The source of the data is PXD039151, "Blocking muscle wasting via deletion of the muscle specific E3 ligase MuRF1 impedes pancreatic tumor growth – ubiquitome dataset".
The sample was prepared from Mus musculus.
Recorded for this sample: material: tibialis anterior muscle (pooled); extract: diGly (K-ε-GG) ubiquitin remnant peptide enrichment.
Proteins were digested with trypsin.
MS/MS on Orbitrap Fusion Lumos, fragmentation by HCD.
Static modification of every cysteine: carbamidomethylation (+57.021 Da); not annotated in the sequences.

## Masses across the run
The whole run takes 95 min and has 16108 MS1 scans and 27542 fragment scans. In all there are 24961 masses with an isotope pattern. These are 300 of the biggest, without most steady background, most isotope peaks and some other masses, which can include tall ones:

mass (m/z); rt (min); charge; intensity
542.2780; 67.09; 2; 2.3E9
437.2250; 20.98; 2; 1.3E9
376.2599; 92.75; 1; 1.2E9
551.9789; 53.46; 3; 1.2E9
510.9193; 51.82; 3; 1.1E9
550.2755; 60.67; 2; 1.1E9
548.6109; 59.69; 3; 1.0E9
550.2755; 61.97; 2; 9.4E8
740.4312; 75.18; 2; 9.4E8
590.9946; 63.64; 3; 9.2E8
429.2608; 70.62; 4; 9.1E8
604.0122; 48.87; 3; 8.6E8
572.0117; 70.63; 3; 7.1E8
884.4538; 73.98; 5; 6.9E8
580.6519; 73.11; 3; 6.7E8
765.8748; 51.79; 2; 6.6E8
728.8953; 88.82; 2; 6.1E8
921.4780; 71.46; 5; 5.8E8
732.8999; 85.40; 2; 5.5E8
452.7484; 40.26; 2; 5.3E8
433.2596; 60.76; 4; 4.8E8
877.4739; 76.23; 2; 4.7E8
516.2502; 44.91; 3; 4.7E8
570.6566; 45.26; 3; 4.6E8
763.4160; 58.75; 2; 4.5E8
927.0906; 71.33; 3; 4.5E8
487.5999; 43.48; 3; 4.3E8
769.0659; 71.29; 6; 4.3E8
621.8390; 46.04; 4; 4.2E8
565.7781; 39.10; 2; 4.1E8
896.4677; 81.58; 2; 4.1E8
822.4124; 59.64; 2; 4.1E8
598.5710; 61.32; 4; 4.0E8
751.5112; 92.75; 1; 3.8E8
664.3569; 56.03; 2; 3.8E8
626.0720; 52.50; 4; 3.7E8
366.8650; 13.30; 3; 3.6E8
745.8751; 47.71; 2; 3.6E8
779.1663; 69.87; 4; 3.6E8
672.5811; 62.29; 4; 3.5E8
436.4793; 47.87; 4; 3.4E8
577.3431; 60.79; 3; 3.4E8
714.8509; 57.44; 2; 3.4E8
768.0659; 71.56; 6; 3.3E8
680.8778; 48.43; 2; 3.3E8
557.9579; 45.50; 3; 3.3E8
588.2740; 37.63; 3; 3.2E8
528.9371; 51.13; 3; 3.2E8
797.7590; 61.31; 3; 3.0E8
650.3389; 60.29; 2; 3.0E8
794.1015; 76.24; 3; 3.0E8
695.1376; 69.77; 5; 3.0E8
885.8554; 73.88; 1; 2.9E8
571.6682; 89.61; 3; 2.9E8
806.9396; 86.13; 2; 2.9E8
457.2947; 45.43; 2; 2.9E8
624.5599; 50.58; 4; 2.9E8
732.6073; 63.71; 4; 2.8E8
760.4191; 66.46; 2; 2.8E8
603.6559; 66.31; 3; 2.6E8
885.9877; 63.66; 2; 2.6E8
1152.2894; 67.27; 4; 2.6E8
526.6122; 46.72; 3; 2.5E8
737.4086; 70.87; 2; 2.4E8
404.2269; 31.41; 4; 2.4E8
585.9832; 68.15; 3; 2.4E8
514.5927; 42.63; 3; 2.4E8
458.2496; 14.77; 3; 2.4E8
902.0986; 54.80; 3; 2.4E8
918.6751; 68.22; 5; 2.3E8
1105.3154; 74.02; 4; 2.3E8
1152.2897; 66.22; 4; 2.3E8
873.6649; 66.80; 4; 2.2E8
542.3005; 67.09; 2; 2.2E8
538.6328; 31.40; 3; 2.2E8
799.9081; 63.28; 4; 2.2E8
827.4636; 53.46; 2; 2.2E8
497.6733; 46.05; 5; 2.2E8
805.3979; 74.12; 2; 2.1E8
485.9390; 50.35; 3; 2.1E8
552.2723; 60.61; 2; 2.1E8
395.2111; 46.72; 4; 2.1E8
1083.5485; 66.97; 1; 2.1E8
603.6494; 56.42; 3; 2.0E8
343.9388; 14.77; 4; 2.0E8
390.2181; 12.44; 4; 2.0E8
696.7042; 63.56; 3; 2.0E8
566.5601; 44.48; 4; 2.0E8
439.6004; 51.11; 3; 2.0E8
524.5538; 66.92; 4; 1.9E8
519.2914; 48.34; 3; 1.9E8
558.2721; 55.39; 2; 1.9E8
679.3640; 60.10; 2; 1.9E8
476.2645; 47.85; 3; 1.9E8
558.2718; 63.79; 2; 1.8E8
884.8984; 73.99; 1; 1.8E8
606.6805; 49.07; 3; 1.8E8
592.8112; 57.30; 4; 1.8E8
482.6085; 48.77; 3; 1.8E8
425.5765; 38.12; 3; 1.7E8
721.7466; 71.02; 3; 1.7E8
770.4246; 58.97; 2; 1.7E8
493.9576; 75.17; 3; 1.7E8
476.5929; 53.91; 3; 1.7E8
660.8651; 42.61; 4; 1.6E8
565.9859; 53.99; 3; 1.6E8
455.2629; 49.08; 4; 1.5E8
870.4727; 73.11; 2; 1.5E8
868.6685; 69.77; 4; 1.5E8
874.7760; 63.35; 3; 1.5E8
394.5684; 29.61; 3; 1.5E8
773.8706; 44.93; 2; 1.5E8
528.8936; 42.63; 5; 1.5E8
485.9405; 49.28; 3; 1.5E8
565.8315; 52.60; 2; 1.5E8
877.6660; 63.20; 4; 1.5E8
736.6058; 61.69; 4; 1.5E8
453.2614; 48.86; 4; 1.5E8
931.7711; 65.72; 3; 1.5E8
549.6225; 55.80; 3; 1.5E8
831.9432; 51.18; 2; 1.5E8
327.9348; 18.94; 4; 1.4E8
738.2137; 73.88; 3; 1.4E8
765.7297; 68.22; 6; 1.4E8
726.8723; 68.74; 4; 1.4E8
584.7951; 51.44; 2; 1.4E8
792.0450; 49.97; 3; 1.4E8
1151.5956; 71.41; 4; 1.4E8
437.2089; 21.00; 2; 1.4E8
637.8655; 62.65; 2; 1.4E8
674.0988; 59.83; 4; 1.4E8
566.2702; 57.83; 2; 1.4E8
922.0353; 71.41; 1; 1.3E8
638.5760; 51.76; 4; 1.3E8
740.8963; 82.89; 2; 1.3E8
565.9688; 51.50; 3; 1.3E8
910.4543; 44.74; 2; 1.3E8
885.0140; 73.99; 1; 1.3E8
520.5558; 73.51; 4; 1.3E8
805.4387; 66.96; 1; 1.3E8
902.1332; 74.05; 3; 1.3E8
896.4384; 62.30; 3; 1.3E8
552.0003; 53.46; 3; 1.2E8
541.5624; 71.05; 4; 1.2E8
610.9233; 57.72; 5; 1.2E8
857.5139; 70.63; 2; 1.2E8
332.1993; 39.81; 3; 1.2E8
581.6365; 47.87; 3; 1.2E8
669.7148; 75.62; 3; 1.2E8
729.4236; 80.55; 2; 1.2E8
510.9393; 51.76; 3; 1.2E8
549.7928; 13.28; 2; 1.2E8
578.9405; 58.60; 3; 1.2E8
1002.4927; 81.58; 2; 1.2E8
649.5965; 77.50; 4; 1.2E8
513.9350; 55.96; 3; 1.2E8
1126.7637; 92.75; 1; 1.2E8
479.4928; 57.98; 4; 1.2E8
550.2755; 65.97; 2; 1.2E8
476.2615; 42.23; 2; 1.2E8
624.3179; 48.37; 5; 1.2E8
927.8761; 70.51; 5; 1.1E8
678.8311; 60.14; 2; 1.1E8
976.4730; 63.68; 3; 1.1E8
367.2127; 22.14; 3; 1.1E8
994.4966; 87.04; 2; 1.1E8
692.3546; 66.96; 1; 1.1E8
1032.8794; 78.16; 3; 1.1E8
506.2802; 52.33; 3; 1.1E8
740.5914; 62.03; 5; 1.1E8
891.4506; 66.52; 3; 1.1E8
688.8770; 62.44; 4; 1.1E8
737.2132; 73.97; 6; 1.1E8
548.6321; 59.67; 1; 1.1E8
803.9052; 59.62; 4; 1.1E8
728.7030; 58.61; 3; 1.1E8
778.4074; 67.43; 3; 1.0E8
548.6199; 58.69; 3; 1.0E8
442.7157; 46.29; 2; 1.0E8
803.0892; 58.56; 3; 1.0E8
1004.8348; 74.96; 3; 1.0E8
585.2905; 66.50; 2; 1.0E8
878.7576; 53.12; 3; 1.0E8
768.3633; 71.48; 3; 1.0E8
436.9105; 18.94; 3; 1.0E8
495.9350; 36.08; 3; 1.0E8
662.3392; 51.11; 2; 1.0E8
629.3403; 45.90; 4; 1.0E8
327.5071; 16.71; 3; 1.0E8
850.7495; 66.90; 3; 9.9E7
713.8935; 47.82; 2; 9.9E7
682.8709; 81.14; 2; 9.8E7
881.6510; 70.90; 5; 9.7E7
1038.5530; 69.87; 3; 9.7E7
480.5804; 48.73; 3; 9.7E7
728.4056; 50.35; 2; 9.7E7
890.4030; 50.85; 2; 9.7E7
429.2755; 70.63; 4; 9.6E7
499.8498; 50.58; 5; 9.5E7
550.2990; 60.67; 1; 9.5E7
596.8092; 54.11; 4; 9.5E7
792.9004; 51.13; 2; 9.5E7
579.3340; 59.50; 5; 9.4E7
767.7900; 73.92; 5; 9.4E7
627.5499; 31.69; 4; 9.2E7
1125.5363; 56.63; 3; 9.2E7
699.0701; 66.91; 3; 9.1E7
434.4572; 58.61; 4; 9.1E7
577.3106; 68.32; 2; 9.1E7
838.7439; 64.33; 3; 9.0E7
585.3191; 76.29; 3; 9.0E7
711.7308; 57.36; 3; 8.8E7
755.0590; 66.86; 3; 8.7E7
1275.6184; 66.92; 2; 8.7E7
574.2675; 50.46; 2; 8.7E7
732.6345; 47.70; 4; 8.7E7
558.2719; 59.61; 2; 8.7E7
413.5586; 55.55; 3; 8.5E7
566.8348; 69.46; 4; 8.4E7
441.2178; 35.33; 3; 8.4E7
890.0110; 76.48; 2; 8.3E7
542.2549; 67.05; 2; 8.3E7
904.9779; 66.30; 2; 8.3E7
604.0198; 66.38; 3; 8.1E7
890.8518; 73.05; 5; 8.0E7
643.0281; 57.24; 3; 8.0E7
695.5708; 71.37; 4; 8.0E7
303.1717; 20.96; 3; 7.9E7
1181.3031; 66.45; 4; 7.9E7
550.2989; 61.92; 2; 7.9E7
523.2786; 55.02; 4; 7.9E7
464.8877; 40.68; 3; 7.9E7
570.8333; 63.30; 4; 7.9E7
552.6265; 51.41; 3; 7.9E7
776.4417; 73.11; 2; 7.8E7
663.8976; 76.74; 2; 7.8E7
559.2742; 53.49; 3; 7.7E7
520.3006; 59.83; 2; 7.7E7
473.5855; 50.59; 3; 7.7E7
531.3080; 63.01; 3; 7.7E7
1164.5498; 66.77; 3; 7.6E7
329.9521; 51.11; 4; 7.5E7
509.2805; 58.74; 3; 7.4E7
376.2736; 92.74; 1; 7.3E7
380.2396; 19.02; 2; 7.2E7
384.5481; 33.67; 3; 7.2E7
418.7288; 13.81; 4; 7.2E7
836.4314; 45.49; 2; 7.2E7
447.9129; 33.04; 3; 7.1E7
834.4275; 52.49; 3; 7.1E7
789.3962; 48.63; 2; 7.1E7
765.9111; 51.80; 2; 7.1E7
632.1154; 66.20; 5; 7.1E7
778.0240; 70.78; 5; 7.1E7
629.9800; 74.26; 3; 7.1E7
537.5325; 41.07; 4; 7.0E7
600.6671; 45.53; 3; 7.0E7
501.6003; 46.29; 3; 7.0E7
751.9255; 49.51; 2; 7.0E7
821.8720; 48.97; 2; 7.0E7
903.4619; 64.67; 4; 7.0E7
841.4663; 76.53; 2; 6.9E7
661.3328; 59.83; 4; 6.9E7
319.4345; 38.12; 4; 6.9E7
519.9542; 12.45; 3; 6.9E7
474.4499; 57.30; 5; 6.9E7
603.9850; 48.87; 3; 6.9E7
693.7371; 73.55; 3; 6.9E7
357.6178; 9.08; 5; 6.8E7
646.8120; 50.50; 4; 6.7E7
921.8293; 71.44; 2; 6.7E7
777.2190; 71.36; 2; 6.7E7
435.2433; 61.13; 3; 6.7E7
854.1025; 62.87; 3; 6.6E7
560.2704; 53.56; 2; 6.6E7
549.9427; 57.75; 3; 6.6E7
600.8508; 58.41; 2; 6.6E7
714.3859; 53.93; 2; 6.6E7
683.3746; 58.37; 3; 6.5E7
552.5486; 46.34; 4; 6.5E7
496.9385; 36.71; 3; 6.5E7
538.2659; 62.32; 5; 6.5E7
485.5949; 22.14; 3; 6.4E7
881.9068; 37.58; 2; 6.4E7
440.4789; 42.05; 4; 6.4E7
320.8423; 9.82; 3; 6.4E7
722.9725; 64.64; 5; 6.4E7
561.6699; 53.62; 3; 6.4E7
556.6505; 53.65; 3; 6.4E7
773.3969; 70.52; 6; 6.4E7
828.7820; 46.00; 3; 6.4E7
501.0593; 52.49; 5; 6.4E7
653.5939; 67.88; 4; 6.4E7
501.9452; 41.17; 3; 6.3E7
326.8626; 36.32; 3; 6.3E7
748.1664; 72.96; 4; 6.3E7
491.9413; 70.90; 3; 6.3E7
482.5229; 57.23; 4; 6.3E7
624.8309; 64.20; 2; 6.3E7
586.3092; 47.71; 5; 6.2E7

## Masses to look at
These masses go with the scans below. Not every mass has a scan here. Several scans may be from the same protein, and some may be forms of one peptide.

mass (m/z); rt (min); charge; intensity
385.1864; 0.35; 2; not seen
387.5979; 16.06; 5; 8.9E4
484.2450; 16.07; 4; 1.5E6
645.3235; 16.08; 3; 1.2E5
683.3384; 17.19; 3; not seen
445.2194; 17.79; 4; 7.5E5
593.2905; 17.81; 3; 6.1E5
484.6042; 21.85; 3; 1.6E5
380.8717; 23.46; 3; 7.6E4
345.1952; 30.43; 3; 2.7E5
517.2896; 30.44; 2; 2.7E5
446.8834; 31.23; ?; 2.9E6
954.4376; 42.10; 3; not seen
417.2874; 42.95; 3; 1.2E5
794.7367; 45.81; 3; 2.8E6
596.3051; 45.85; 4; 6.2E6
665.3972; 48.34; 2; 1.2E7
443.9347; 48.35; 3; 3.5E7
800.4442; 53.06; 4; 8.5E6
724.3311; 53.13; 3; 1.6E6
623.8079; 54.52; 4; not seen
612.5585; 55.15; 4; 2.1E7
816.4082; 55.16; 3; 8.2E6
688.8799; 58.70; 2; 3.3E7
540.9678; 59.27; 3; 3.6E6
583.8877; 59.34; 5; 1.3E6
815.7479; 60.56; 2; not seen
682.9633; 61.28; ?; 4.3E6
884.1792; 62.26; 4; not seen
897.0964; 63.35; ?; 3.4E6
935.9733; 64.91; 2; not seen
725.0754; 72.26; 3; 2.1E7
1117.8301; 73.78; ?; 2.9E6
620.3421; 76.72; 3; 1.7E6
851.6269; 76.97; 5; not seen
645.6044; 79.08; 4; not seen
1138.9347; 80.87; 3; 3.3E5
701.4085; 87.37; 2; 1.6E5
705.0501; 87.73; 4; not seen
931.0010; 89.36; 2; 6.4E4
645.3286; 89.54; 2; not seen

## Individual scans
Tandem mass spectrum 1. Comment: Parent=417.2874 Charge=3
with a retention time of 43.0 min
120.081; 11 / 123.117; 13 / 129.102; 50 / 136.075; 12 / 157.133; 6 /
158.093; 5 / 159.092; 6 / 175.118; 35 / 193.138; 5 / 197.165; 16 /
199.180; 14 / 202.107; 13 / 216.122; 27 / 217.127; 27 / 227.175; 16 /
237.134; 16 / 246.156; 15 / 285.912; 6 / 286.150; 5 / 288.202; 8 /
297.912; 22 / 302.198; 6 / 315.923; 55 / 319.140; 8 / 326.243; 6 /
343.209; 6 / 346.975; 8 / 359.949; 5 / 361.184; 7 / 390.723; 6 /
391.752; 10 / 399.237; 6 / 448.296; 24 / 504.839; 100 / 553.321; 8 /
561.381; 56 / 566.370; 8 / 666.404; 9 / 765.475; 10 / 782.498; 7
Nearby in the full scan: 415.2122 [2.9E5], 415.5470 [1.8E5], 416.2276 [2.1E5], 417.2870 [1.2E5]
ID: KILIVIARPAR [99%]
Peaks accounted for: y9^2 at 504.839 | y10^2 at 561.381 | y1 at 175.118 | y8^2 at 448.296 | internal-IL at 227.175 | y2 at 246.156 | internal-IL-28 at 199.180 | y7^2 at 391.752 | y7-17 at 765.475 | y6-17 at 666.404 | y5-17 at 553.321 | y7 at 782.498 | y3 at 343.209 | internal-LIV at 326.243 | y1-17 at 158.093

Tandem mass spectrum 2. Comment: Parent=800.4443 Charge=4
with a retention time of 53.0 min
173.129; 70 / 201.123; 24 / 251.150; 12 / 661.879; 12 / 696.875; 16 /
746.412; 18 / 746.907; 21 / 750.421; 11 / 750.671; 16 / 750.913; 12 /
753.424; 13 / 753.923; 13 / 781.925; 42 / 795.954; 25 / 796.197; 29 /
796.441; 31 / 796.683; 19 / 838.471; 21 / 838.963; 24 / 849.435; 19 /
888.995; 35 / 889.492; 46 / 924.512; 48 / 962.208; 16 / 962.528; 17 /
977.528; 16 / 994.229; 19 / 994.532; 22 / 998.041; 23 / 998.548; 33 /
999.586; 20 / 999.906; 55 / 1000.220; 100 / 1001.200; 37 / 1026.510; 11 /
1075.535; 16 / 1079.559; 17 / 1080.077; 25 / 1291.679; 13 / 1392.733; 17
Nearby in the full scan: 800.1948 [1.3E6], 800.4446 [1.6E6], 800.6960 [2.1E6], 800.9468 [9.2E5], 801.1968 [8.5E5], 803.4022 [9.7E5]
ID: none found

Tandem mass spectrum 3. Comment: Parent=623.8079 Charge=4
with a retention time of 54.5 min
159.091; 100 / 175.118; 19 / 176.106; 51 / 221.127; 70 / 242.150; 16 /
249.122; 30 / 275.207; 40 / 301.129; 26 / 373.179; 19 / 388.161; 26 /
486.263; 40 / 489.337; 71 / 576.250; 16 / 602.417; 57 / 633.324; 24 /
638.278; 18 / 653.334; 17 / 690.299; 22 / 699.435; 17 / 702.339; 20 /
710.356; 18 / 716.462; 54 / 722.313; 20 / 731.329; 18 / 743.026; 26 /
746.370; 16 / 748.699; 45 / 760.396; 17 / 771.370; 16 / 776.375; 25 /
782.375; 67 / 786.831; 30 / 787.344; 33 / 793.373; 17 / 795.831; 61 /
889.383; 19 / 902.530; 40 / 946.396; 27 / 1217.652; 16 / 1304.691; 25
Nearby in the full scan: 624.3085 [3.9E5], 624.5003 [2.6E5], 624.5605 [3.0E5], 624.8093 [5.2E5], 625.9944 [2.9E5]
ID: FTDDDKTDHLSWEWNLTIKK [99%]
Peaks accounted for: Imm-W at 159.091 | y4 at 489.337 | a2 at 221.127 | y19^3 at 782.375 | b13^2 at 795.831 | y5 at 602.417 | y6 at 716.462 | y18^3 at 748.699 | y2 at 275.207 | y7 at 902.530 | b2 at 249.122 | b13-18^2 at 786.831 | internal-WN at 301.129 | y10 at 1304.691 | b12-18^2 at 722.313 | b12^2 at 731.329 | y17^3 at 710.356 | b11^2 at 638.278 | y6-17 at 699.435 | y9 at 1217.652

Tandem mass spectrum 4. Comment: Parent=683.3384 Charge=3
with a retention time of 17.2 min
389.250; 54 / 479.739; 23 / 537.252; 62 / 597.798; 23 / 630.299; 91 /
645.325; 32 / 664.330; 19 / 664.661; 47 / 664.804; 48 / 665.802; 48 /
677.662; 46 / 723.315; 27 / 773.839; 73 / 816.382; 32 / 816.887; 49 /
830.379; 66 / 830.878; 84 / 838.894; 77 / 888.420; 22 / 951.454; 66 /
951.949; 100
ID: RGETSGRVDDNEETIK[+114.0429]K [90%]
Peaks accounted for: b16^2 13C at 951.949 | b15^2 13C at 830.878 | b14^2 at 773.839 | b15^2 at 830.379 | b16^2 at 951.454 | b10^2 at 537.252 | y2 at 389.250 | prec-17^3 at 677.662 | b13^2 at 723.315 | b9^2 at 479.739

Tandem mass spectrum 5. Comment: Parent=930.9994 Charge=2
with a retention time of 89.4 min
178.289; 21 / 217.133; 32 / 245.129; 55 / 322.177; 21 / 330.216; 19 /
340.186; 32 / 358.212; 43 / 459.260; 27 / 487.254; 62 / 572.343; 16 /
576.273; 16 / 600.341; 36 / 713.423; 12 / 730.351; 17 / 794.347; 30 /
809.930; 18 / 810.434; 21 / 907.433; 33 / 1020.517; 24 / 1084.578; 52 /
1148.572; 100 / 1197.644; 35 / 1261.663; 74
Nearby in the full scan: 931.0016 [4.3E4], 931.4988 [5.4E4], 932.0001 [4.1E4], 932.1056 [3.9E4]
ID: [+27.9949]-LTPFILGALIAM[+15.9949]YEHK [90%]
Peaks accounted for: y10 at 1148.572 | y11 at 1261.663 | b4 at 487.254 | internal-PF at 245.129 | y10-64 at 1084.578 | internal-PFI at 358.212 | b5 at 600.341 | y7 at 907.433 | internal-PF-28 at 217.133 | b3 at 340.186 | y6 at 794.347 | a4 at 459.260 | y8 at 1020.517 | y14^2 13C at 810.434 | b3-18 at 322.177 | y14^2 at 809.930 | y6-64 at 730.351 | y4 at 576.273 | a5 at 572.343 | b6 at 713.423

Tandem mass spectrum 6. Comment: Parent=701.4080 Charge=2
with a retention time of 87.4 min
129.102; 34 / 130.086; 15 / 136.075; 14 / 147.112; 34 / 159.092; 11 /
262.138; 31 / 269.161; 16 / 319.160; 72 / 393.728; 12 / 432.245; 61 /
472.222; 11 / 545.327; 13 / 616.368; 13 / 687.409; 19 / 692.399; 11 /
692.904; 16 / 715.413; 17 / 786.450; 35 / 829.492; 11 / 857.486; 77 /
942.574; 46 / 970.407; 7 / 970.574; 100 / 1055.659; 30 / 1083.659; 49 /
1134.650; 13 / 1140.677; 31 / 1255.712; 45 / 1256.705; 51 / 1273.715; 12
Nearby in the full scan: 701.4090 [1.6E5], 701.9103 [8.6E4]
ID: no peptide assigned

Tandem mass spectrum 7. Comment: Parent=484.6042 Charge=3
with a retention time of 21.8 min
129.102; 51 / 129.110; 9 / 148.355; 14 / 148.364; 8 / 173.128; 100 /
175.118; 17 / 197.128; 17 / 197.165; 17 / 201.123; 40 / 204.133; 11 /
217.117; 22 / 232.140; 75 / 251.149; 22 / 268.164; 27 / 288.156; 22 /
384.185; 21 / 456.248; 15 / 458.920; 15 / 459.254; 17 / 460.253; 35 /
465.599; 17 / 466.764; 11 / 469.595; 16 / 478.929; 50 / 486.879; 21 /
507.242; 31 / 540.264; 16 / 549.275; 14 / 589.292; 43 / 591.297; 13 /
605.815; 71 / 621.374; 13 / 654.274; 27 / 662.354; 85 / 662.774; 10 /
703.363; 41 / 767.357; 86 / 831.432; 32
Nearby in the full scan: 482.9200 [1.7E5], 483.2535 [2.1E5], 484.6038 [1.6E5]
ID: KLLEHK[+114.0429]EIDGR [99%]
Peaks accounted for: y10^2 at 662.354 | y2 at 232.140 | y9^2 at 605.815 | prec-17^3 at 478.929 | y5 at 589.292 | y4 at 460.253 | y6 at 831.432 | y1 at 175.118 | y8-18^2 at 540.264 | y8^2 at 549.275 | b5 at 621.374

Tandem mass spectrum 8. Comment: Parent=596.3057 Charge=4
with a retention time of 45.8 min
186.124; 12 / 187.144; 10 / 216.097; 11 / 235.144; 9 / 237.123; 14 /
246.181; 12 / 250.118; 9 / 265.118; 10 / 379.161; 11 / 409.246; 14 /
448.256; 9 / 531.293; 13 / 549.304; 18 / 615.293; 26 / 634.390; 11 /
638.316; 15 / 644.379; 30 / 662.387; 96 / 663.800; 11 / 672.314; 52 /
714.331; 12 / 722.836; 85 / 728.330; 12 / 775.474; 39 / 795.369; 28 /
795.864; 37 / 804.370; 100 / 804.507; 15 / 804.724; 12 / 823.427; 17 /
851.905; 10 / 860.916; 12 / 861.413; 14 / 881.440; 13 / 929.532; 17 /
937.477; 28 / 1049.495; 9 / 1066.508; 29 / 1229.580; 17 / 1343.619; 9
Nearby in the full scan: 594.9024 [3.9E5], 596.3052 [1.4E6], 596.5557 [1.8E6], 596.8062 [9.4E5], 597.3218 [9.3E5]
ID: GKYVTLIYTNYENGKNDYVK [99%]
Peaks accounted for: y13^2 at 804.370 | b6 at 662.387 | y12^2 at 722.836 | y11^2 at 672.314 | b7 at 775.474 | y13-17^2 at 795.864 | b6-18 at 644.379 | y9 at 1066.508 | y13-18^2 at 795.369 | y8 at 937.477 | y10^2 at 615.293 | b5 at 549.304 | y7 at 823.427 | y10 at 1229.580 | y5 at 638.316 | internal-YT-28 at 237.123 | y3 at 409.246 | y14^2 13C at 861.413 | b5-18 at 531.293 | y12-17^2 at 714.331 | b2 at 186.124 | y2 at 246.181 | y14^2 at 860.916 | internal-YTN at 379.161 | internal-TN at 216.097 | y11-17^2 at 663.800 | a6 at 634.390 | internal-YT at 265.118 | y14-18^2 at 851.905 | y11 at 1343.619 | y9-17 at 1049.495 | b4 at 448.256

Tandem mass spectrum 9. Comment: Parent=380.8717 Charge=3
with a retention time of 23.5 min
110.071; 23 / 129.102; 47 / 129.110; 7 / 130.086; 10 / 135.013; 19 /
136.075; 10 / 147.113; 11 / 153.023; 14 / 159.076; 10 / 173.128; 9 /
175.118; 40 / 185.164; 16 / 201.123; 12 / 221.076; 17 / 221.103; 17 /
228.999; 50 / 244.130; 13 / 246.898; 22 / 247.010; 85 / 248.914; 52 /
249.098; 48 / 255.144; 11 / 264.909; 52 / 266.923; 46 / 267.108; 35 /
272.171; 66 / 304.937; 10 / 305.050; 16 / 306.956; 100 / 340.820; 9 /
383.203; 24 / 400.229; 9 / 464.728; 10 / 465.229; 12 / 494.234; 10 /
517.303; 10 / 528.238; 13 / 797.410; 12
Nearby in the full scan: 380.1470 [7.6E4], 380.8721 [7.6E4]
ID: no reliable match

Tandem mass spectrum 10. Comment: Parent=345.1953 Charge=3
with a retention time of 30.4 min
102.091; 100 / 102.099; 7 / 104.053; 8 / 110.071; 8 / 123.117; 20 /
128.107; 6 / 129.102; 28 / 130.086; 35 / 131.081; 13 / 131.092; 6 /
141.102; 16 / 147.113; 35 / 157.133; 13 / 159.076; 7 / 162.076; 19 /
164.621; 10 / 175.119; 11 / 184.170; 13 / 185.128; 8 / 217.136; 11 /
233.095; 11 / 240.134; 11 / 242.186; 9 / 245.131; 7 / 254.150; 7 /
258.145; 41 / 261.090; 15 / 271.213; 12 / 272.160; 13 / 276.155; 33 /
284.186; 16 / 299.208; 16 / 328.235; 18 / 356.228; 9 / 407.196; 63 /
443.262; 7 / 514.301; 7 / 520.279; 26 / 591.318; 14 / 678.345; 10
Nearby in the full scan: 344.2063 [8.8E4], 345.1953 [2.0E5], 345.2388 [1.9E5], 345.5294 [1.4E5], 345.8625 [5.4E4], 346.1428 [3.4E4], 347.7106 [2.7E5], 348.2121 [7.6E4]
ID: K[+114.0429]LSAIMEK [99%]
Peaks accounted for: y3 at 407.196 | y2-18 at 258.145 | y1 at 147.113 | y1-17 at 130.086 | y2 at 276.155 | y1-18 at 129.102 | y4 at 520.279 | a2 at 328.235 | internal-ME at 261.090 | y5 at 591.318 | internal-SA-28 at 131.081 | internal-LSA at 272.160 | internal-AI-28 at 157.133 | internal-IM-28 at 217.136 | internal-ME-28 at 233.095 | y6 at 678.345 | b2 at 356.228 | Imm-M at 104.053 | internal-AI at 185.128 | internal-SA at 159.076 | internal-IM at 245.131 | internal-LSA-18 at 254.150 | b3 at 443.262 | b4 at 514.301

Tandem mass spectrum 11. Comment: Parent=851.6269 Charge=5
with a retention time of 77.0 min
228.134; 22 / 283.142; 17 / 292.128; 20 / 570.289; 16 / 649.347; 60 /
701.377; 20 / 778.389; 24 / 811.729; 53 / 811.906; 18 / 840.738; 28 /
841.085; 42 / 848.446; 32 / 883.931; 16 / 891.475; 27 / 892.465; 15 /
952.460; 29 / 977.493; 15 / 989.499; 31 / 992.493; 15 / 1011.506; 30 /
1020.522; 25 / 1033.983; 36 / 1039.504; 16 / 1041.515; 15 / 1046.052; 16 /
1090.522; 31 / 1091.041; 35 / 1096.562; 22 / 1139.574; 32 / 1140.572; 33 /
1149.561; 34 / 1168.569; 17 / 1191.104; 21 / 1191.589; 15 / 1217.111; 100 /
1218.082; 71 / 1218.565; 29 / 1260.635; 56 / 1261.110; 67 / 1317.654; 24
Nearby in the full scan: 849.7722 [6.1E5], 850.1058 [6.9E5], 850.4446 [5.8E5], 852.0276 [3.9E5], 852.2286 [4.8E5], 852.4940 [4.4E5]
ID: KKDSEIFYQFTSFLSPGVIYHCDLTKEELEPMVFR [90%]
Peaks accounted for: y20^2 at 1217.111 | y5 at 649.347 | y21^2 at 1260.635 | y20^3 at 811.729 | y16^2 at 1033.983 | y9 at 1149.561 | b9 13C at 1140.572 | b9 at 1139.574 | b7 at 848.446 | y17^2 at 1090.522 | b8 at 1011.506 | y15^2 at 952.460 | y21^3 at 840.738 | y7 at 891.475 | y8 at 1020.522 | y6 at 778.389 | internal-YQ at 292.128 | b6 at 701.377 | y19^2 at 1168.569 | b9^2 at 570.289 | y14^2 at 883.931

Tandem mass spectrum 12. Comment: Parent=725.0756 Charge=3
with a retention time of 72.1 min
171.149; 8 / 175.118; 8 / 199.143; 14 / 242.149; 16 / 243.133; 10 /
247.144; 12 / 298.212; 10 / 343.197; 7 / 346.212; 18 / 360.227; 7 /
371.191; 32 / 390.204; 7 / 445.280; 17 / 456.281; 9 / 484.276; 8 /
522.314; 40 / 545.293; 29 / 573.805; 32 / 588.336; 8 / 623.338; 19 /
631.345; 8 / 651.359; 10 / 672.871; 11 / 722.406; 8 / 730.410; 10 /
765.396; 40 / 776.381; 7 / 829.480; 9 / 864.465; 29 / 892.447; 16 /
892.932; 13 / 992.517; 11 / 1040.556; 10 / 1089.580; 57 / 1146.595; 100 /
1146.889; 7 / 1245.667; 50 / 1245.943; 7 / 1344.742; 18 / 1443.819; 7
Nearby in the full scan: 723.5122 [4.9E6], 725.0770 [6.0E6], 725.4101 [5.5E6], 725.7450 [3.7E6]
ID: AGIEIFVVVVGPQVNEPHIR [99%]
Peaks accounted for: y10 at 1146.595 | y9 at 1089.580 | y11 at 1245.667 | y4 at 522.314 | y6 at 765.396 | b4 at 371.191 | y10^2 at 573.805 | y7 at 864.465 | y9^2 at 545.293 | y11^2 at 623.338 | internal-FVV at 346.212 | y12 at 1344.742 | internal-FVVV at 445.280 | b3 at 242.149 | internal-VV at 199.143 | internal-FV at 247.144 | y12^2 at 672.871 | y8 at 992.517 | internal-IE at 243.133 | internal-VVV at 298.212 | y5 at 651.359 | b7 at 730.410 | a5 at 456.281 | b8 at 829.480 | y13^2 at 722.406 | internal-VV-28 at 171.149 | b6 at 631.345 | y1 at 175.118 | b5 at 484.276 | internal-EIF at 390.204 | a4 at 343.197 | y13 at 1443.819 | internal-IFV at 360.227

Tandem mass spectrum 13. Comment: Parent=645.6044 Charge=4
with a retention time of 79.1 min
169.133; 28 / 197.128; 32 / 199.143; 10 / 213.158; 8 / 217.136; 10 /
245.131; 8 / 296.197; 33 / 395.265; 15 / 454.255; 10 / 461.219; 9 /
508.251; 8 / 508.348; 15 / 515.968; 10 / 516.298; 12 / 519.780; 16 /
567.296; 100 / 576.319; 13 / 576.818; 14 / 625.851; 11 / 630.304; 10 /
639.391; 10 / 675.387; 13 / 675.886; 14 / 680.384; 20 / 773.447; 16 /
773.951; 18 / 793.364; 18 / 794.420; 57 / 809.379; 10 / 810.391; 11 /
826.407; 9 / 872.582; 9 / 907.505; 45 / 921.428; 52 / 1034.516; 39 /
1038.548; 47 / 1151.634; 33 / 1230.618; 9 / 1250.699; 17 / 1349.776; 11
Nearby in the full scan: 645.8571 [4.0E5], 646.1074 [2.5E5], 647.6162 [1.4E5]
ID: LKEDGSYQLPVVVLMLNLPHASR [99%]
Peaks accounted for: y5 at 567.296 | y7 at 794.420 | b8 at 921.428 | y9 at 1038.548 | y8 at 907.505 | b9 at 1034.516 | internal-PVV at 296.197 | y10 at 1151.634 | internal-PV at 197.128 | internal-PV-28 at 169.133 | y6 at 680.384 | b7 at 793.364 | y14^2 13C at 773.951 | y11 at 1250.699 | y14^2 at 773.447 | y9^2 at 519.780 | internal-PVVV at 395.265 | internal-PVVVL at 508.348 | y10^2 13C at 576.818 | y12^2 13C at 675.886 | y10^2 at 576.319 | y12^2 at 675.387 | y14^3 13C at 516.298 | y12 at 1349.776 | y11^2 at 625.851 | y8^2 at 454.255 | b6 at 630.304 | internal-VV at 199.143 | y14^3 at 515.968 | internal-PVVVLM at 639.391 | internal-LM-28 at 217.136 | b8^2 at 461.219 | b11 at 1230.618 | internal-LM at 245.131 | internal-VL at 213.158

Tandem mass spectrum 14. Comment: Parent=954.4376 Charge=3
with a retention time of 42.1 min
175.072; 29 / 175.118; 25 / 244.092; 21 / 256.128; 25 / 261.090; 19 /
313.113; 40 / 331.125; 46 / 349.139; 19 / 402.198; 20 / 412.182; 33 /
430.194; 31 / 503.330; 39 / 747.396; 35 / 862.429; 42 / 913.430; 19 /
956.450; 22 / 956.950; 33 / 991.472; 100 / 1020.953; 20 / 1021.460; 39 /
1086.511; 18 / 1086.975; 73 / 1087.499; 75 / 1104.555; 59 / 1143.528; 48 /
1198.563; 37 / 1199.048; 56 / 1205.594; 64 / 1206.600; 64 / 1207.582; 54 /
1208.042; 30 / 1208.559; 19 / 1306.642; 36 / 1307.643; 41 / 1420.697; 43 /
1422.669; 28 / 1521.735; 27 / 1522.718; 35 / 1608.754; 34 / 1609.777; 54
ID: SSSSVQLMESSESTN[+0.9840]TTIEDEDTKVR [50%]
Peaks accounted for: y8 at 991.472 | y19^2 at 1086.975 | y10 13C at 1206.600 | y10 at 1205.594 | y9 at 1104.555 | y21-17^2 at 1199.048 | y14 at 1609.777 | y20^2 at 1143.528 | b4-18 at 331.125 | y7 at 862.429 | y11 13C at 1307.643 | y4 at 503.330 | y18^2 at 1021.460 | y21-18^2 at 1198.563 | y11 at 1306.642 | y6 at 747.396 | y13 at 1522.718 | y17^2 at 956.950 | b5-18 at 430.194 | b2 at 175.072 | y1 at 175.118 | b3-18 at 244.092 | internal-SSVQ at 402.198 | y16^2 at 913.430 | b4 at 349.139 | internal-ME at 261.090

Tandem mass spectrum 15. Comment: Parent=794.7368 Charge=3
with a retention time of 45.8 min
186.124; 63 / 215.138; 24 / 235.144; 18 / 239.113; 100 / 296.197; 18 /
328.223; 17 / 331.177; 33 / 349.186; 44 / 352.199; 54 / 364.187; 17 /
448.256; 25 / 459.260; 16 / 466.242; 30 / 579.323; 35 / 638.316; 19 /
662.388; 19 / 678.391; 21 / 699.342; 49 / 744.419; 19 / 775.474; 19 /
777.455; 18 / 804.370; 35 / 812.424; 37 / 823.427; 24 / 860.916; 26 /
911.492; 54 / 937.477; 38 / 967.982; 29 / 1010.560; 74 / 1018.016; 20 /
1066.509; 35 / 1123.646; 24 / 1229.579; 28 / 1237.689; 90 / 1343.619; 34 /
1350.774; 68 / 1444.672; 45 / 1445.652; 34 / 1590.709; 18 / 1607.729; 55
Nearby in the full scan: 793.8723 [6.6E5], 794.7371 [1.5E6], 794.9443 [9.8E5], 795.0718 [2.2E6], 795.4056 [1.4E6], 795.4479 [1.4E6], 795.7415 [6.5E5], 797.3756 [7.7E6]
The same neutral mass as scan 8, at another charge and at about the same time. The peaks in common include scan 8's y5, y7, y8, y9, y10, y11, y13^2 and y14^2.
ID: GKYVTLIYTNYENGKNDYVK [99%]
Peaks accounted for: b2 at 186.124 | y13 at 1607.729 | y12 at 1444.672 | b3 at 349.186 | y8 at 937.477 | y9 at 1066.509 | y13^2 at 804.370 | y11 at 1343.619 | b3-18 at 331.177 | y16^2 at 967.982 | y10 at 1229.579 | y14^2 at 860.916 | b4 at 448.256 | y7 at 823.427 | internal-TL at 215.138 | b6 at 662.388 | b7 at 775.474 | y5 at 638.316 | y13-17 at 1590.709 | internal-YVT at 364.187 | internal-TLI at 328.223

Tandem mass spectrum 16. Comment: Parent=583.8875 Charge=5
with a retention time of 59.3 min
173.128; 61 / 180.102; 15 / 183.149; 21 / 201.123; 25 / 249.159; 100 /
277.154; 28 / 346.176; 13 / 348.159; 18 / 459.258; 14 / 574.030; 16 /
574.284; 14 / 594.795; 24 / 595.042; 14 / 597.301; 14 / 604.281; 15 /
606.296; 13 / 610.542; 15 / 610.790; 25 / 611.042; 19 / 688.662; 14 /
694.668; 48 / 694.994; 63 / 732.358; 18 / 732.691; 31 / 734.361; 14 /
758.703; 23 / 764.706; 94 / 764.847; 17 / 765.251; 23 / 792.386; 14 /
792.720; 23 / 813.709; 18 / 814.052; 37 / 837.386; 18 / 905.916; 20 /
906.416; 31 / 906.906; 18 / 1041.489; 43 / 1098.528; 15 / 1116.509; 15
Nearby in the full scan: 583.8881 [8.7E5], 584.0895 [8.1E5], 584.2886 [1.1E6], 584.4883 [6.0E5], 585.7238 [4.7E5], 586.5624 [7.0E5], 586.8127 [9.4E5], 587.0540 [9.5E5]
ID: YLSIM[+15.9949]PLGTIHCIFHSTGHHYTWK [90%]
Peaks accounted for: a2 at 249.159 | y19^3 at 764.706 | internal-LS-28 at 173.128 | y17^3 at 694.668 | y17^2 at 1041.489 | y18^3 13C at 732.691 | y14^2 13C at 906.416 | b2 at 277.154 | internal-LS at 201.123 | y14^2 at 905.916 | y13^2 at 837.386 | internal-SIM[+15.9949] at 348.159 | y20^3 at 813.709 | y18^3 at 732.358 | y14^3 at 604.281 | y9 at 1116.509 | y4 at 597.301 | b4-18 at 459.258 | y5 at 734.361 | b5-18 at 606.296 | b3-18 at 346.176

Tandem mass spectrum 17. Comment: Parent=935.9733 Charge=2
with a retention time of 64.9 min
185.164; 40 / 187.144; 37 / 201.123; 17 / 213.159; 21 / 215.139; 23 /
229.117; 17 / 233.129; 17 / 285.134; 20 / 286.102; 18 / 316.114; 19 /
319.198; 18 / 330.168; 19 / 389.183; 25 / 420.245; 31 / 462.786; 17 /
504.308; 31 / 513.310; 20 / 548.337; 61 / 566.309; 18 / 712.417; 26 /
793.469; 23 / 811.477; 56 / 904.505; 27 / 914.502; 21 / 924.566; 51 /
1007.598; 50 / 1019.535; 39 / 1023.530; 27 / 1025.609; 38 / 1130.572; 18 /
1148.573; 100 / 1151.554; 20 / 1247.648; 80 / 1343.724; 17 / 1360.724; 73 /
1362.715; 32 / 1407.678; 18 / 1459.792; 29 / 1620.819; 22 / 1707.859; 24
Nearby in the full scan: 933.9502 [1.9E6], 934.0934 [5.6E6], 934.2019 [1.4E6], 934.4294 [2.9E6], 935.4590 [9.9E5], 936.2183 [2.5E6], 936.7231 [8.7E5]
ID: unidentified

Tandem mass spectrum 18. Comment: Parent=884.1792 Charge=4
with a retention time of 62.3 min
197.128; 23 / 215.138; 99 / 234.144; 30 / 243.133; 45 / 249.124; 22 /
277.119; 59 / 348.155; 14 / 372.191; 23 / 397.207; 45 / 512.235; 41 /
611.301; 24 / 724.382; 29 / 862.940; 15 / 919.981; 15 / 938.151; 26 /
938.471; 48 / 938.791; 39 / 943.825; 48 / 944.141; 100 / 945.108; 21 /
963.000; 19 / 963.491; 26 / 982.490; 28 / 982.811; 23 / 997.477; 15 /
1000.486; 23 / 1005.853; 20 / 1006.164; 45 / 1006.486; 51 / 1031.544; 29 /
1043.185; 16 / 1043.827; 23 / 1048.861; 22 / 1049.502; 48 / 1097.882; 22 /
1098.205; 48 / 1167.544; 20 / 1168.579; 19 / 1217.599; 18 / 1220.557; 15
ID: ELFEADPERFNNFSLNLNTNHGHILVDYSK [90%]
Peaks accounted for: a2 at 215.138 | y24^3 at 943.825 | b2 at 243.133 | y3 at 397.207 | y4 at 512.235 | y2 at 234.144 | y6 at 724.382 | y9 at 1031.544 | y5 at 611.301 | b3-18 at 372.191 | y27^3 at 1048.861 | y28^3 at 1097.882 | y17^2 at 963.000 | y15^2 at 862.940 | internal-FEA at 348.155

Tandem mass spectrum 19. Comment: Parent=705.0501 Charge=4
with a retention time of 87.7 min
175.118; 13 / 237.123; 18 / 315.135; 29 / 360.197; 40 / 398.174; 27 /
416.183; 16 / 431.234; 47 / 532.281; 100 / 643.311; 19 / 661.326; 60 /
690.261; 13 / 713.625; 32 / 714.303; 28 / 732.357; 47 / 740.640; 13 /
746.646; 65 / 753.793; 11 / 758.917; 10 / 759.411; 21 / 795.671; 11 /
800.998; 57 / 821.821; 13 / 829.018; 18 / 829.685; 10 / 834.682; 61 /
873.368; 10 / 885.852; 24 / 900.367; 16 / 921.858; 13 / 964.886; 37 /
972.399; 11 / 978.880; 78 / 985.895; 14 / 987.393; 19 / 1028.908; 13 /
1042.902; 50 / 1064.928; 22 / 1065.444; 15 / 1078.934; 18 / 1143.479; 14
ID: unassigned

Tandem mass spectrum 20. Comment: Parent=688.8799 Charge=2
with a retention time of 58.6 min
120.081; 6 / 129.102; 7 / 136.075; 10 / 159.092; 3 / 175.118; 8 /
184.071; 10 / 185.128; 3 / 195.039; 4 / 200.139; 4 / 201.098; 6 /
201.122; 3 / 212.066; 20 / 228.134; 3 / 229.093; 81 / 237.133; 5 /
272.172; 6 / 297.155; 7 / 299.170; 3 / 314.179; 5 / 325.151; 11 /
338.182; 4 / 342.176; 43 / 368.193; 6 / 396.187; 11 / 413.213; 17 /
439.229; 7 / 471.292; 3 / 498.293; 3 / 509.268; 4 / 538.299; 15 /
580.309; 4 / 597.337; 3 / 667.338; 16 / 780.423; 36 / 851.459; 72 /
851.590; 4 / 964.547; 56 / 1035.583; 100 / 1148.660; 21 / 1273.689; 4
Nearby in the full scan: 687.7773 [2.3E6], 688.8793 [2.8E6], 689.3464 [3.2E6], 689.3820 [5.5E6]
ID: NNIALALEVTYR [99%]
Peaks accounted for: y9 at 1035.583 | b2 at 229.093 | y7 at 851.459 | y8 at 964.547 | b3 at 342.176 | y6 at 780.423 | y10 at 1148.660 | b2-17 at 212.066 | b4 at 413.213 | y5 at 667.338 | y4 at 538.299 | b3-17 at 325.151 | b4-17 at 396.187 | Imm-Y at 136.075 | y1 at 175.118 | y3 at 439.229 | a2 at 201.098 | a3 at 314.179 | b6-17 at 580.309 | y2 at 338.182 | b5-17 at 509.268 | internal-NI-28 at 200.139 | internal-IA at 185.128 | internal-VT at 201.122 | internal-NI at 228.134 | b6 at 597.337 | internal-NIA at 299.170

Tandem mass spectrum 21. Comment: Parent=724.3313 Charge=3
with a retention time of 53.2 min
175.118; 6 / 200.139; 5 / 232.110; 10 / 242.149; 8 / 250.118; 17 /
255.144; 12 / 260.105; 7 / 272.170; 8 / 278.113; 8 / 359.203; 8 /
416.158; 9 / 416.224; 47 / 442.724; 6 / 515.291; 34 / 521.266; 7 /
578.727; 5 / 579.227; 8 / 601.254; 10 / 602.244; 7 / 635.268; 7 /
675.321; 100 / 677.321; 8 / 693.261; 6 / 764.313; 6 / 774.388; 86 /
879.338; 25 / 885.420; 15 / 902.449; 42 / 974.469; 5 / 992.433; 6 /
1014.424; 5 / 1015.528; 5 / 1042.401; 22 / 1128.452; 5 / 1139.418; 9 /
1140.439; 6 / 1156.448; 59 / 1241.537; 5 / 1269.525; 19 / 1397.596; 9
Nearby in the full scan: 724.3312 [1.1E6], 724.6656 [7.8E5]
ID: NYWHYDYNLQVCVGSPR [99%]
Peaks accounted for: y6 at 675.321 | y7 at 774.388 | b8 at 1156.448 | y4 at 416.224 | y8 at 902.449 | y5 at 515.291 | b6 at 879.338 | b7 at 1042.401 | b9 at 1269.525 | a2 at 250.118 | y8-17 at 885.420 | y2-17 at 255.144 | b4 at 601.254 | b8-17 at 1139.418 | b10 at 1397.596 | y2 at 272.170 | b2 at 278.113 | y3 at 359.203 | internal-LQ at 242.149 | b2-18 at 260.105 | b9^2 at 635.268 | b5 at 764.313 | y8-18^2 at 442.724 | y1 at 175.118 | b8^2 at 578.727 | y9 at 1015.528 | a8 at 1128.452 | a9 at 1241.537

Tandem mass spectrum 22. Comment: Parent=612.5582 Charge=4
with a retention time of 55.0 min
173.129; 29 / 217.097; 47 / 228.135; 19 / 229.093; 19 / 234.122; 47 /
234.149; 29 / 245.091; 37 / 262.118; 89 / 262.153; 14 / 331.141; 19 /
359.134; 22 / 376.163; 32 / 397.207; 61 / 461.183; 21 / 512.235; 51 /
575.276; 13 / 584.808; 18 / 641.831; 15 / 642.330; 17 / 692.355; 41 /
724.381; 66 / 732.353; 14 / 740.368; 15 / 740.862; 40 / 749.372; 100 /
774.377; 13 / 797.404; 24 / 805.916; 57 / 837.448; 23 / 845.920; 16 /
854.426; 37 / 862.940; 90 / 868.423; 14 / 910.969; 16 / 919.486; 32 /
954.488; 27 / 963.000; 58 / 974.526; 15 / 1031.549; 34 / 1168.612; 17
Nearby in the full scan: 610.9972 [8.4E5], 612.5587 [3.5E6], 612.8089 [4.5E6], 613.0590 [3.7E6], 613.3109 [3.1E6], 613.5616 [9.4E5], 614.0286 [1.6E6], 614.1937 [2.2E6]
Against scan 18, this peptide measures about 1086.48 Da lighter. Recurring here: scan 18's y2, y3, y4, y6, y9, y15^2 and y17^2.
ID: FNNFSLNLNTNHGHILVDYSK [99%]
Peaks accounted for: y13^2 at 749.372 | y15^2 at 862.940 | b2 at 262.118 | y6 at 724.381 | y3 at 397.207 | y17^2 at 963.000 | y14^2 at 805.916 | y4 at 512.235 | a2 at 234.122 | y12^2 at 692.355 | y13-17^2 at 740.862 | y15-17^2 at 854.426 | b2-17 at 245.091 | y9 at 1031.549 | b3 at 376.163 | y16^2 at 919.486 | y2 at 234.149 | y17-17^2 at 954.488 | y14-17^2 at 797.404 | b3-17 at 359.134 | internal-NN at 229.093 | internal-LN at 228.135 | y10^2 at 584.808 | y17^3 at 642.330 | y10 at 1168.612 | y16-17^2 at 910.969 | y13-18^2 at 740.368 | y11^2 at 641.831 | y8 at 974.526 | b15^3 at 575.276

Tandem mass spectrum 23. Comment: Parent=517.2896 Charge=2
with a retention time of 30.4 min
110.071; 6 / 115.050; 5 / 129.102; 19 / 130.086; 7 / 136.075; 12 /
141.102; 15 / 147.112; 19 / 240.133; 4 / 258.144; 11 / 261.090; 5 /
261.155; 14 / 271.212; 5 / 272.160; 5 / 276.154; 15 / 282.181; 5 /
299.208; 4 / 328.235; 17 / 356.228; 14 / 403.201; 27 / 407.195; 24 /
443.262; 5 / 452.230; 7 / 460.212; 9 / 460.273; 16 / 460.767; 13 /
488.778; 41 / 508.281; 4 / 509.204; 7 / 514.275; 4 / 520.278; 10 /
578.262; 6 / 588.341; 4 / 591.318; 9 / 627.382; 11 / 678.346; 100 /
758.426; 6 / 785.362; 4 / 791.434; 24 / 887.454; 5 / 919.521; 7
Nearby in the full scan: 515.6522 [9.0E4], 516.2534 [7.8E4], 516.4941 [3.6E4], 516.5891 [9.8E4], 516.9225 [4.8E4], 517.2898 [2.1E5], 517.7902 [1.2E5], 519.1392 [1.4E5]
Same neutral mass as scan 10, at another charge and at about the same time. The peaks in common include scan 10's b2, b3, y1, y2, y3, y4, y5 and y6.
ID: K[+114.0429]LSAIMEK [99%]
Peaks accounted for: y6 at 678.346 | internal-SAIM at 403.201 | y7 at 791.434 | y3 at 407.195 | y1 at 147.112 | y1-18 at 129.102 | a2 at 328.235 | y2 at 276.154 | b2 at 356.228 | y2-18 at 258.144 | b5 at 627.382 | y4 at 520.278 | y5 at 591.318 | y1-17 at 130.086 | b6 at 758.426 | internal-LSA at 272.160 | b3 at 443.262 | b7 at 887.454 | internal-ME at 261.090 | prec-18^2 at 508.281

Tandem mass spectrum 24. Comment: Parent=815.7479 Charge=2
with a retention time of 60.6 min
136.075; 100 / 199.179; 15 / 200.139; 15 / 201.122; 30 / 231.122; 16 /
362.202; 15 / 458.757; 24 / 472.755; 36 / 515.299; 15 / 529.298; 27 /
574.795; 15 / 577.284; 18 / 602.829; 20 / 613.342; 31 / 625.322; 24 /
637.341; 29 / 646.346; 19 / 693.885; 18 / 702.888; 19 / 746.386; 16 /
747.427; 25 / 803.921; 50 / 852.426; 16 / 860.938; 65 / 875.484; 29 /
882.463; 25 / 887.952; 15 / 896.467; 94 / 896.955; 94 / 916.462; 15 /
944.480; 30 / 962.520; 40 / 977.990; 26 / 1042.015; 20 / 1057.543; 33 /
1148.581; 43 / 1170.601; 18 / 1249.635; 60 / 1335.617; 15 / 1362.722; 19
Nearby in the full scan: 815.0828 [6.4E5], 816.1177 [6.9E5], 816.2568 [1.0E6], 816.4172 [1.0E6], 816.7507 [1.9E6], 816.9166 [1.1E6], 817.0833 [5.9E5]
ID: unassigned

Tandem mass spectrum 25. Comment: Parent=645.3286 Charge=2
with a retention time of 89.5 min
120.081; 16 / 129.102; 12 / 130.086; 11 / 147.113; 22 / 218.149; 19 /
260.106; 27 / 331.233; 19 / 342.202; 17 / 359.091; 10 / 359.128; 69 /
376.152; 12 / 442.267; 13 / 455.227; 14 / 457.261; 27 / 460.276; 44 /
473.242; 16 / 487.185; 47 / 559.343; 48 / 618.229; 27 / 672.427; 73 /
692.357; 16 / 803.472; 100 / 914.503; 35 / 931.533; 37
ID: EVM[+15.9949]Q[-17.0265]MLVELAK [70%]
Peaks accounted for: y7 at 803.472 | y6 at 672.427 | y5 at 559.343 | b4 at 487.185 | y4 at 460.276 | y8 at 914.503 | b5 at 618.229 | y1 at 147.113 | y3 at 331.233 | y2 at 218.149 | internal-LVE at 342.202 | internal-MLVE at 473.242 | y4-18 at 442.267 | y1-18 at 129.102 | b3 at 376.152 | y1-17 at 130.086

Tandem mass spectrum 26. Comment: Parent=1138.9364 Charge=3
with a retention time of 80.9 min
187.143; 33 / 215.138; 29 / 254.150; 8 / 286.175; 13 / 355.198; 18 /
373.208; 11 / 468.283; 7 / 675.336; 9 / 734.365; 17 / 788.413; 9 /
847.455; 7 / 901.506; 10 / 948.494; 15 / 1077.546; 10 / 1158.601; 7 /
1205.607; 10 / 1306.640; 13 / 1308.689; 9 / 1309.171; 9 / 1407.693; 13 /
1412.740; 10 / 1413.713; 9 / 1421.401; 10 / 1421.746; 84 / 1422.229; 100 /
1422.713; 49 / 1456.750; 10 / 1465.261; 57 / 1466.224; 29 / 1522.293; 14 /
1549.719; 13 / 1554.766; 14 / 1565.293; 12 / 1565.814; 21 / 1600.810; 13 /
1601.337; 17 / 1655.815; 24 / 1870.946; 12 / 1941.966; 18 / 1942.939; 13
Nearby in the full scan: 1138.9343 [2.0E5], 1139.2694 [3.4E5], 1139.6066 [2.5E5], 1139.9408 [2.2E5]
ID: TLASLSPETSLFIIASKTFTTQETITNAETAK [99%]
Peaks accounted for: y26^2 at 1421.746 | y27^2 at 1465.261 | a2 at 187.143 | b2 at 215.138 | y15 at 1655.815 | b4-18 at 355.198 | y18 at 1941.966 | y7 at 734.365 | y9 at 948.494 | y14 at 1554.766 | y30^2 at 1600.810 | y12 at 1306.640 | b3 at 286.175 | y13 at 1407.693 | y29^2 at 1565.293 | y17 at 1870.946 | b4 at 373.208 | y10 at 1077.546 | y27-17^2 at 1456.750 | y11 at 1205.607 | y26-18^2 at 1412.740 | y24^2 at 1308.689 | internal-PETSLF at 675.336 | b5-18 at 468.283 | y8 at 847.455

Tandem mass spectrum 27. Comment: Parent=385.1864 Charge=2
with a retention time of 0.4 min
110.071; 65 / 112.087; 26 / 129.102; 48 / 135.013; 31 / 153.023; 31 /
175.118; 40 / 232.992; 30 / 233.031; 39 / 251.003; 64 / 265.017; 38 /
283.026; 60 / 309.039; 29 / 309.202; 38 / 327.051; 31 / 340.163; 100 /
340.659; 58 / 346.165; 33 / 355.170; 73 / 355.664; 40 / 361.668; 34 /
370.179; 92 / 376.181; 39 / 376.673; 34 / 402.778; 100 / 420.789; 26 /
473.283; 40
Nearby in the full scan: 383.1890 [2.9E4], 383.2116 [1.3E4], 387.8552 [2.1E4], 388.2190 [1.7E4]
ID: no reliable match

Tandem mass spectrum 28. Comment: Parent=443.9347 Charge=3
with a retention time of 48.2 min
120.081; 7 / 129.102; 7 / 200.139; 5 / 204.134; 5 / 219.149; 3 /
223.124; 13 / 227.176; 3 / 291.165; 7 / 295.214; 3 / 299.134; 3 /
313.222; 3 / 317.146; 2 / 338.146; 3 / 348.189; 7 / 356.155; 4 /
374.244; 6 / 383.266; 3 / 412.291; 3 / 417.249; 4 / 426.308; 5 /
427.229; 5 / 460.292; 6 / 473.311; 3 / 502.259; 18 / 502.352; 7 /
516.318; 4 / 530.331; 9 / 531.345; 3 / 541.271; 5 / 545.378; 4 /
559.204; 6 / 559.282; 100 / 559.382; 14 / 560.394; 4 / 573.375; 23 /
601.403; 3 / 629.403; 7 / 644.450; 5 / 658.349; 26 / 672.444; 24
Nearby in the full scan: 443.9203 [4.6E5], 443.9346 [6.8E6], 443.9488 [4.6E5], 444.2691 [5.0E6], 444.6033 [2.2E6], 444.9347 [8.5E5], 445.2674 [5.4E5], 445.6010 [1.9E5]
ID: AKIIFVVGGPGSGK [99%]
Peaks accounted for: y7 at 559.282 | y8 at 658.349 | b6 at 672.444 | b5 at 573.375 | y6 at 502.259 | y5^2 at 223.124 | Imm-F at 120.081 | y4 at 348.189 | y3 at 291.165 | y1-18 at 129.102 | internal-IIF at 374.244 | y5-18 at 427.229 | y2 at 204.134 | y7-18 at 541.271 | a6 at 644.450 | b2 at 200.139 | b4 at 426.308 | a5 at 545.378 | internal-IIFV at 473.311 | internal-II at 227.176 | b3 at 313.222 | internal-GPGS at 299.134 | b3-18 at 295.214

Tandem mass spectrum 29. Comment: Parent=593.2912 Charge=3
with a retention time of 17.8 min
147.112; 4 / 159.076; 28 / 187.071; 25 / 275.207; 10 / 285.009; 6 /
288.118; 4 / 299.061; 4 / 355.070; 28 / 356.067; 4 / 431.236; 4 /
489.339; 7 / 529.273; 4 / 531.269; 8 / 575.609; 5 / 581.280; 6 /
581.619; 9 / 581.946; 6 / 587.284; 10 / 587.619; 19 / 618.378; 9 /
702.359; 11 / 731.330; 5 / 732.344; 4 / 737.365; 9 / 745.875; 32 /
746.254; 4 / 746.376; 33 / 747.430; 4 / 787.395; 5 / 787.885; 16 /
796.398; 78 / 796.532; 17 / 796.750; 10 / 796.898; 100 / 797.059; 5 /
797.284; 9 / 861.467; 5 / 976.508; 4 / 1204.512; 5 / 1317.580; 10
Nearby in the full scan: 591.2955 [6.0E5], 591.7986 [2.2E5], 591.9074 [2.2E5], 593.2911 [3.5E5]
ID: GETSGRVDDNEETIKK [99%]
Peaks accounted for: y14^2 13C at 796.898 | y14^2 at 796.398 | y13^2 13C at 746.376 | y13^2 at 745.875 | a2 at 159.076 | b2 at 187.071 | prec-17^3 at 587.619 | y14-17^2 at 787.885 | y12^2 at 702.359 | prec-18^3 at 587.284 | y2 at 275.207 | y13-17^2 at 737.365 | y5 at 618.378 | y14^3 at 531.269 | y4 at 489.339 | y14-18^2 at 787.395 | y7 at 861.467 | y1 at 147.112 | y6 at 747.430 | b3 at 288.118 | y7^2 at 431.236

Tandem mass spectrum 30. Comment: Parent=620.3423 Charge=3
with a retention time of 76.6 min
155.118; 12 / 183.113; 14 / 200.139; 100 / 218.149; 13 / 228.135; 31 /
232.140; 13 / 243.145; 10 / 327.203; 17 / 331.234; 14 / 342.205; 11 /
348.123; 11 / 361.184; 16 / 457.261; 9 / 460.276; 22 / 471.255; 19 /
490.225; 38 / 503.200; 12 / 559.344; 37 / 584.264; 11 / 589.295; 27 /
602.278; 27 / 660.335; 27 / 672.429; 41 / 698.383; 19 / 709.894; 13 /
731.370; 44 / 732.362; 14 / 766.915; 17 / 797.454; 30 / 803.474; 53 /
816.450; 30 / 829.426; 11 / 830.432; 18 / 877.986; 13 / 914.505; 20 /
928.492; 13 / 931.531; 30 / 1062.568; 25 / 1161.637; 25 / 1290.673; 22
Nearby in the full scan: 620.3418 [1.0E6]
ID: NLVNKEVMQMLVELAK [99%]
Peaks accounted for: a2 at 200.139 | y7 at 803.474 | y6 at 672.429 | y5 at 559.344 | b2 at 228.135 | y8 at 931.531 | y14^2 at 816.450 | b7 at 797.454 | y9 at 1062.568 | y10 at 1161.637 | y4 at 460.276 | y11 at 1290.673 | y8-17 at 914.505 | internal-VNKE at 471.255 | b6 at 698.383 | y13^2 at 766.915 | b3 at 327.203 | y3 at 331.234 | y2 at 218.149 | y12^2 at 709.894 | b8 at 928.492 | internal-LVE at 342.205 | internal-NK at 243.145 | y8-18^2 at 457.261

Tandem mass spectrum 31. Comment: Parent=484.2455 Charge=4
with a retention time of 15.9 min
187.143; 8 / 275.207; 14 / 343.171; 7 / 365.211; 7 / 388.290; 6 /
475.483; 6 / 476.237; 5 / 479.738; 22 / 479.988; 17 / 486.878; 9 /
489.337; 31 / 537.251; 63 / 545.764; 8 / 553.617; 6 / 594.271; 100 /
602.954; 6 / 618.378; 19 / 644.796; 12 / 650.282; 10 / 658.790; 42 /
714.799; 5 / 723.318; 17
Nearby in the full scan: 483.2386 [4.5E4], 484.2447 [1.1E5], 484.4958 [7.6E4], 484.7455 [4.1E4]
Against scan 4, the neutral mass is about 114.04 Da lighter. The peaks in common include scan 4's b9^2, b10^2 and b13^2. Shifted by that mass: scan 4's y2 to 275.207.
ID: RGETSGRVDDNEETIKK [99%]
Peaks accounted for: b11^2 at 594.271 | b10^2 at 537.251 | b12^2 at 658.790 | y4 at 489.337 | b9^2 at 479.738 | y5 at 618.378 | prec-17^4 at 479.988 | b13^2 at 723.318 | y2 at 275.207 | b12-17^2 at 650.282 | b3 at 343.171 | y6-18^2 at 365.211 | y3 at 388.290 | b13-17^2 at 714.799

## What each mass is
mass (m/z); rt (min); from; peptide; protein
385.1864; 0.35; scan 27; not assigned; -
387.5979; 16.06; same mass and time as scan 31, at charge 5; RGETSGRVDDNEETIKK; Ak1
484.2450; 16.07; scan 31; RGETSGRVDDNEETIKK; Ak1
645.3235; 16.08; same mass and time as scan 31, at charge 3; RGETSGRVDDNEETIKK; Ak1
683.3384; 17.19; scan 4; RGETSGRVDDNEETIK[+114.0429]K; Ak1
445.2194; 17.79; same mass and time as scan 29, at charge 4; GETSGRVDDNEETIKK; Ak1
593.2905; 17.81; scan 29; GETSGRVDDNEETIKK; Ak1
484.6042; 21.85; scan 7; KLLEHK[+114.0429]EIDGR; Psmc6
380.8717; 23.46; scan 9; not assigned; -
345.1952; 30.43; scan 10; K[+114.0429]LSAIMEK; Ak1
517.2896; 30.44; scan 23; K[+114.0429]LSAIMEK; Ak1
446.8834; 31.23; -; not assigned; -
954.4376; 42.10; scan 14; SSSSVQLMESSESTN[+0.9840]TTIEDEDTKVR (uncertain); a variant or close relative of Camk2a, if the peptide is right
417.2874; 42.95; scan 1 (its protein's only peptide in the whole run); KILIVIARPAR; Mast4 (rests on one peptide)
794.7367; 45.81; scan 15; GKYVTLIYTNYENGKNDYVK; Gstp1
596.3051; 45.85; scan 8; GKYVTLIYTNYENGKNDYVK; Gstp1
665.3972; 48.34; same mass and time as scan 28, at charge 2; AKIIFVVGGPGSGK; Ak1
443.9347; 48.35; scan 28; AKIIFVVGGPGSGK; Ak1
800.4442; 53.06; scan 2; not assigned; -
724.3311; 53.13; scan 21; NYWHYDYNLQVCVGSPR; Mcpt4
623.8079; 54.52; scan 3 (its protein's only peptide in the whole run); FTDDDKTDHLSWEWNLTIKK; Arhgdia (rests on one peptide)
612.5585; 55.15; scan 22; FNNFSLNLNTNHGHILVDYSK; Gpi
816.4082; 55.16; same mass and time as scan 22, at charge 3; FNNFSLNLNTNHGHILVDYSK; Gpi
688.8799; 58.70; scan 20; NNIALALEVTYR; Atp5pb
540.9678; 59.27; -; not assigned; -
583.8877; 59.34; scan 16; YLSIM[+15.9949]PLGTIHCIFHSTGHHYTWK; Osbp
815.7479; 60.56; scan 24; not assigned; -
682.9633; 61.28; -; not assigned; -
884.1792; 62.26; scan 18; ELFEADPERFNNFSLNLNTNHGHILVDYSK; Gpi
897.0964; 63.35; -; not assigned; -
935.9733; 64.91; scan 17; not assigned; -
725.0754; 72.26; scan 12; AGIEIFVVVVGPQVNEPHIR; Col6a1
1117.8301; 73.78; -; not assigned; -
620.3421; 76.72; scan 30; NLVNKEVMQMLVELAK; Gpi
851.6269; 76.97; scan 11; KKDSEIFYQFTSFLSPGVIYHCDLTKEELEPMVFR; Prep
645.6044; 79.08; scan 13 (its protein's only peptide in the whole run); LKEDGSYQLPVVVLMLNLPHASR; Mipep (rests on one peptide)
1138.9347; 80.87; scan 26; TLASLSPETSLFIIASKTFTTQETITNAETAK; Gpi
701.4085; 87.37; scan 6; not assigned; -
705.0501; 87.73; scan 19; not assigned; -
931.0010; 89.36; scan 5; [+27.9949]-LTPFILGALIAM[+15.9949]YEHK; Gpi
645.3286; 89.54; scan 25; EVM[+15.9949]Q[-17.0265]MLVELAK (uncertain); Gpi, if the peptide is right

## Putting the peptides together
- Scans 4, 10, 23, 28, 29 and 31: 4 peptides of Adenylate kinase isoenzyme 1 (Ak1, Q9R0Y5). These scans cover residues 8-21, 56-63 and 132-148 of its 194 residues.
- Scans 5, 18, 22, 26 and 30: 5 peptides of Glucose-6-phosphate isomerase (Gpi, P06745). These scans cover residues 28-73, 195-226 and 482-497 of its 558 residues. Scan 25 may belong here too.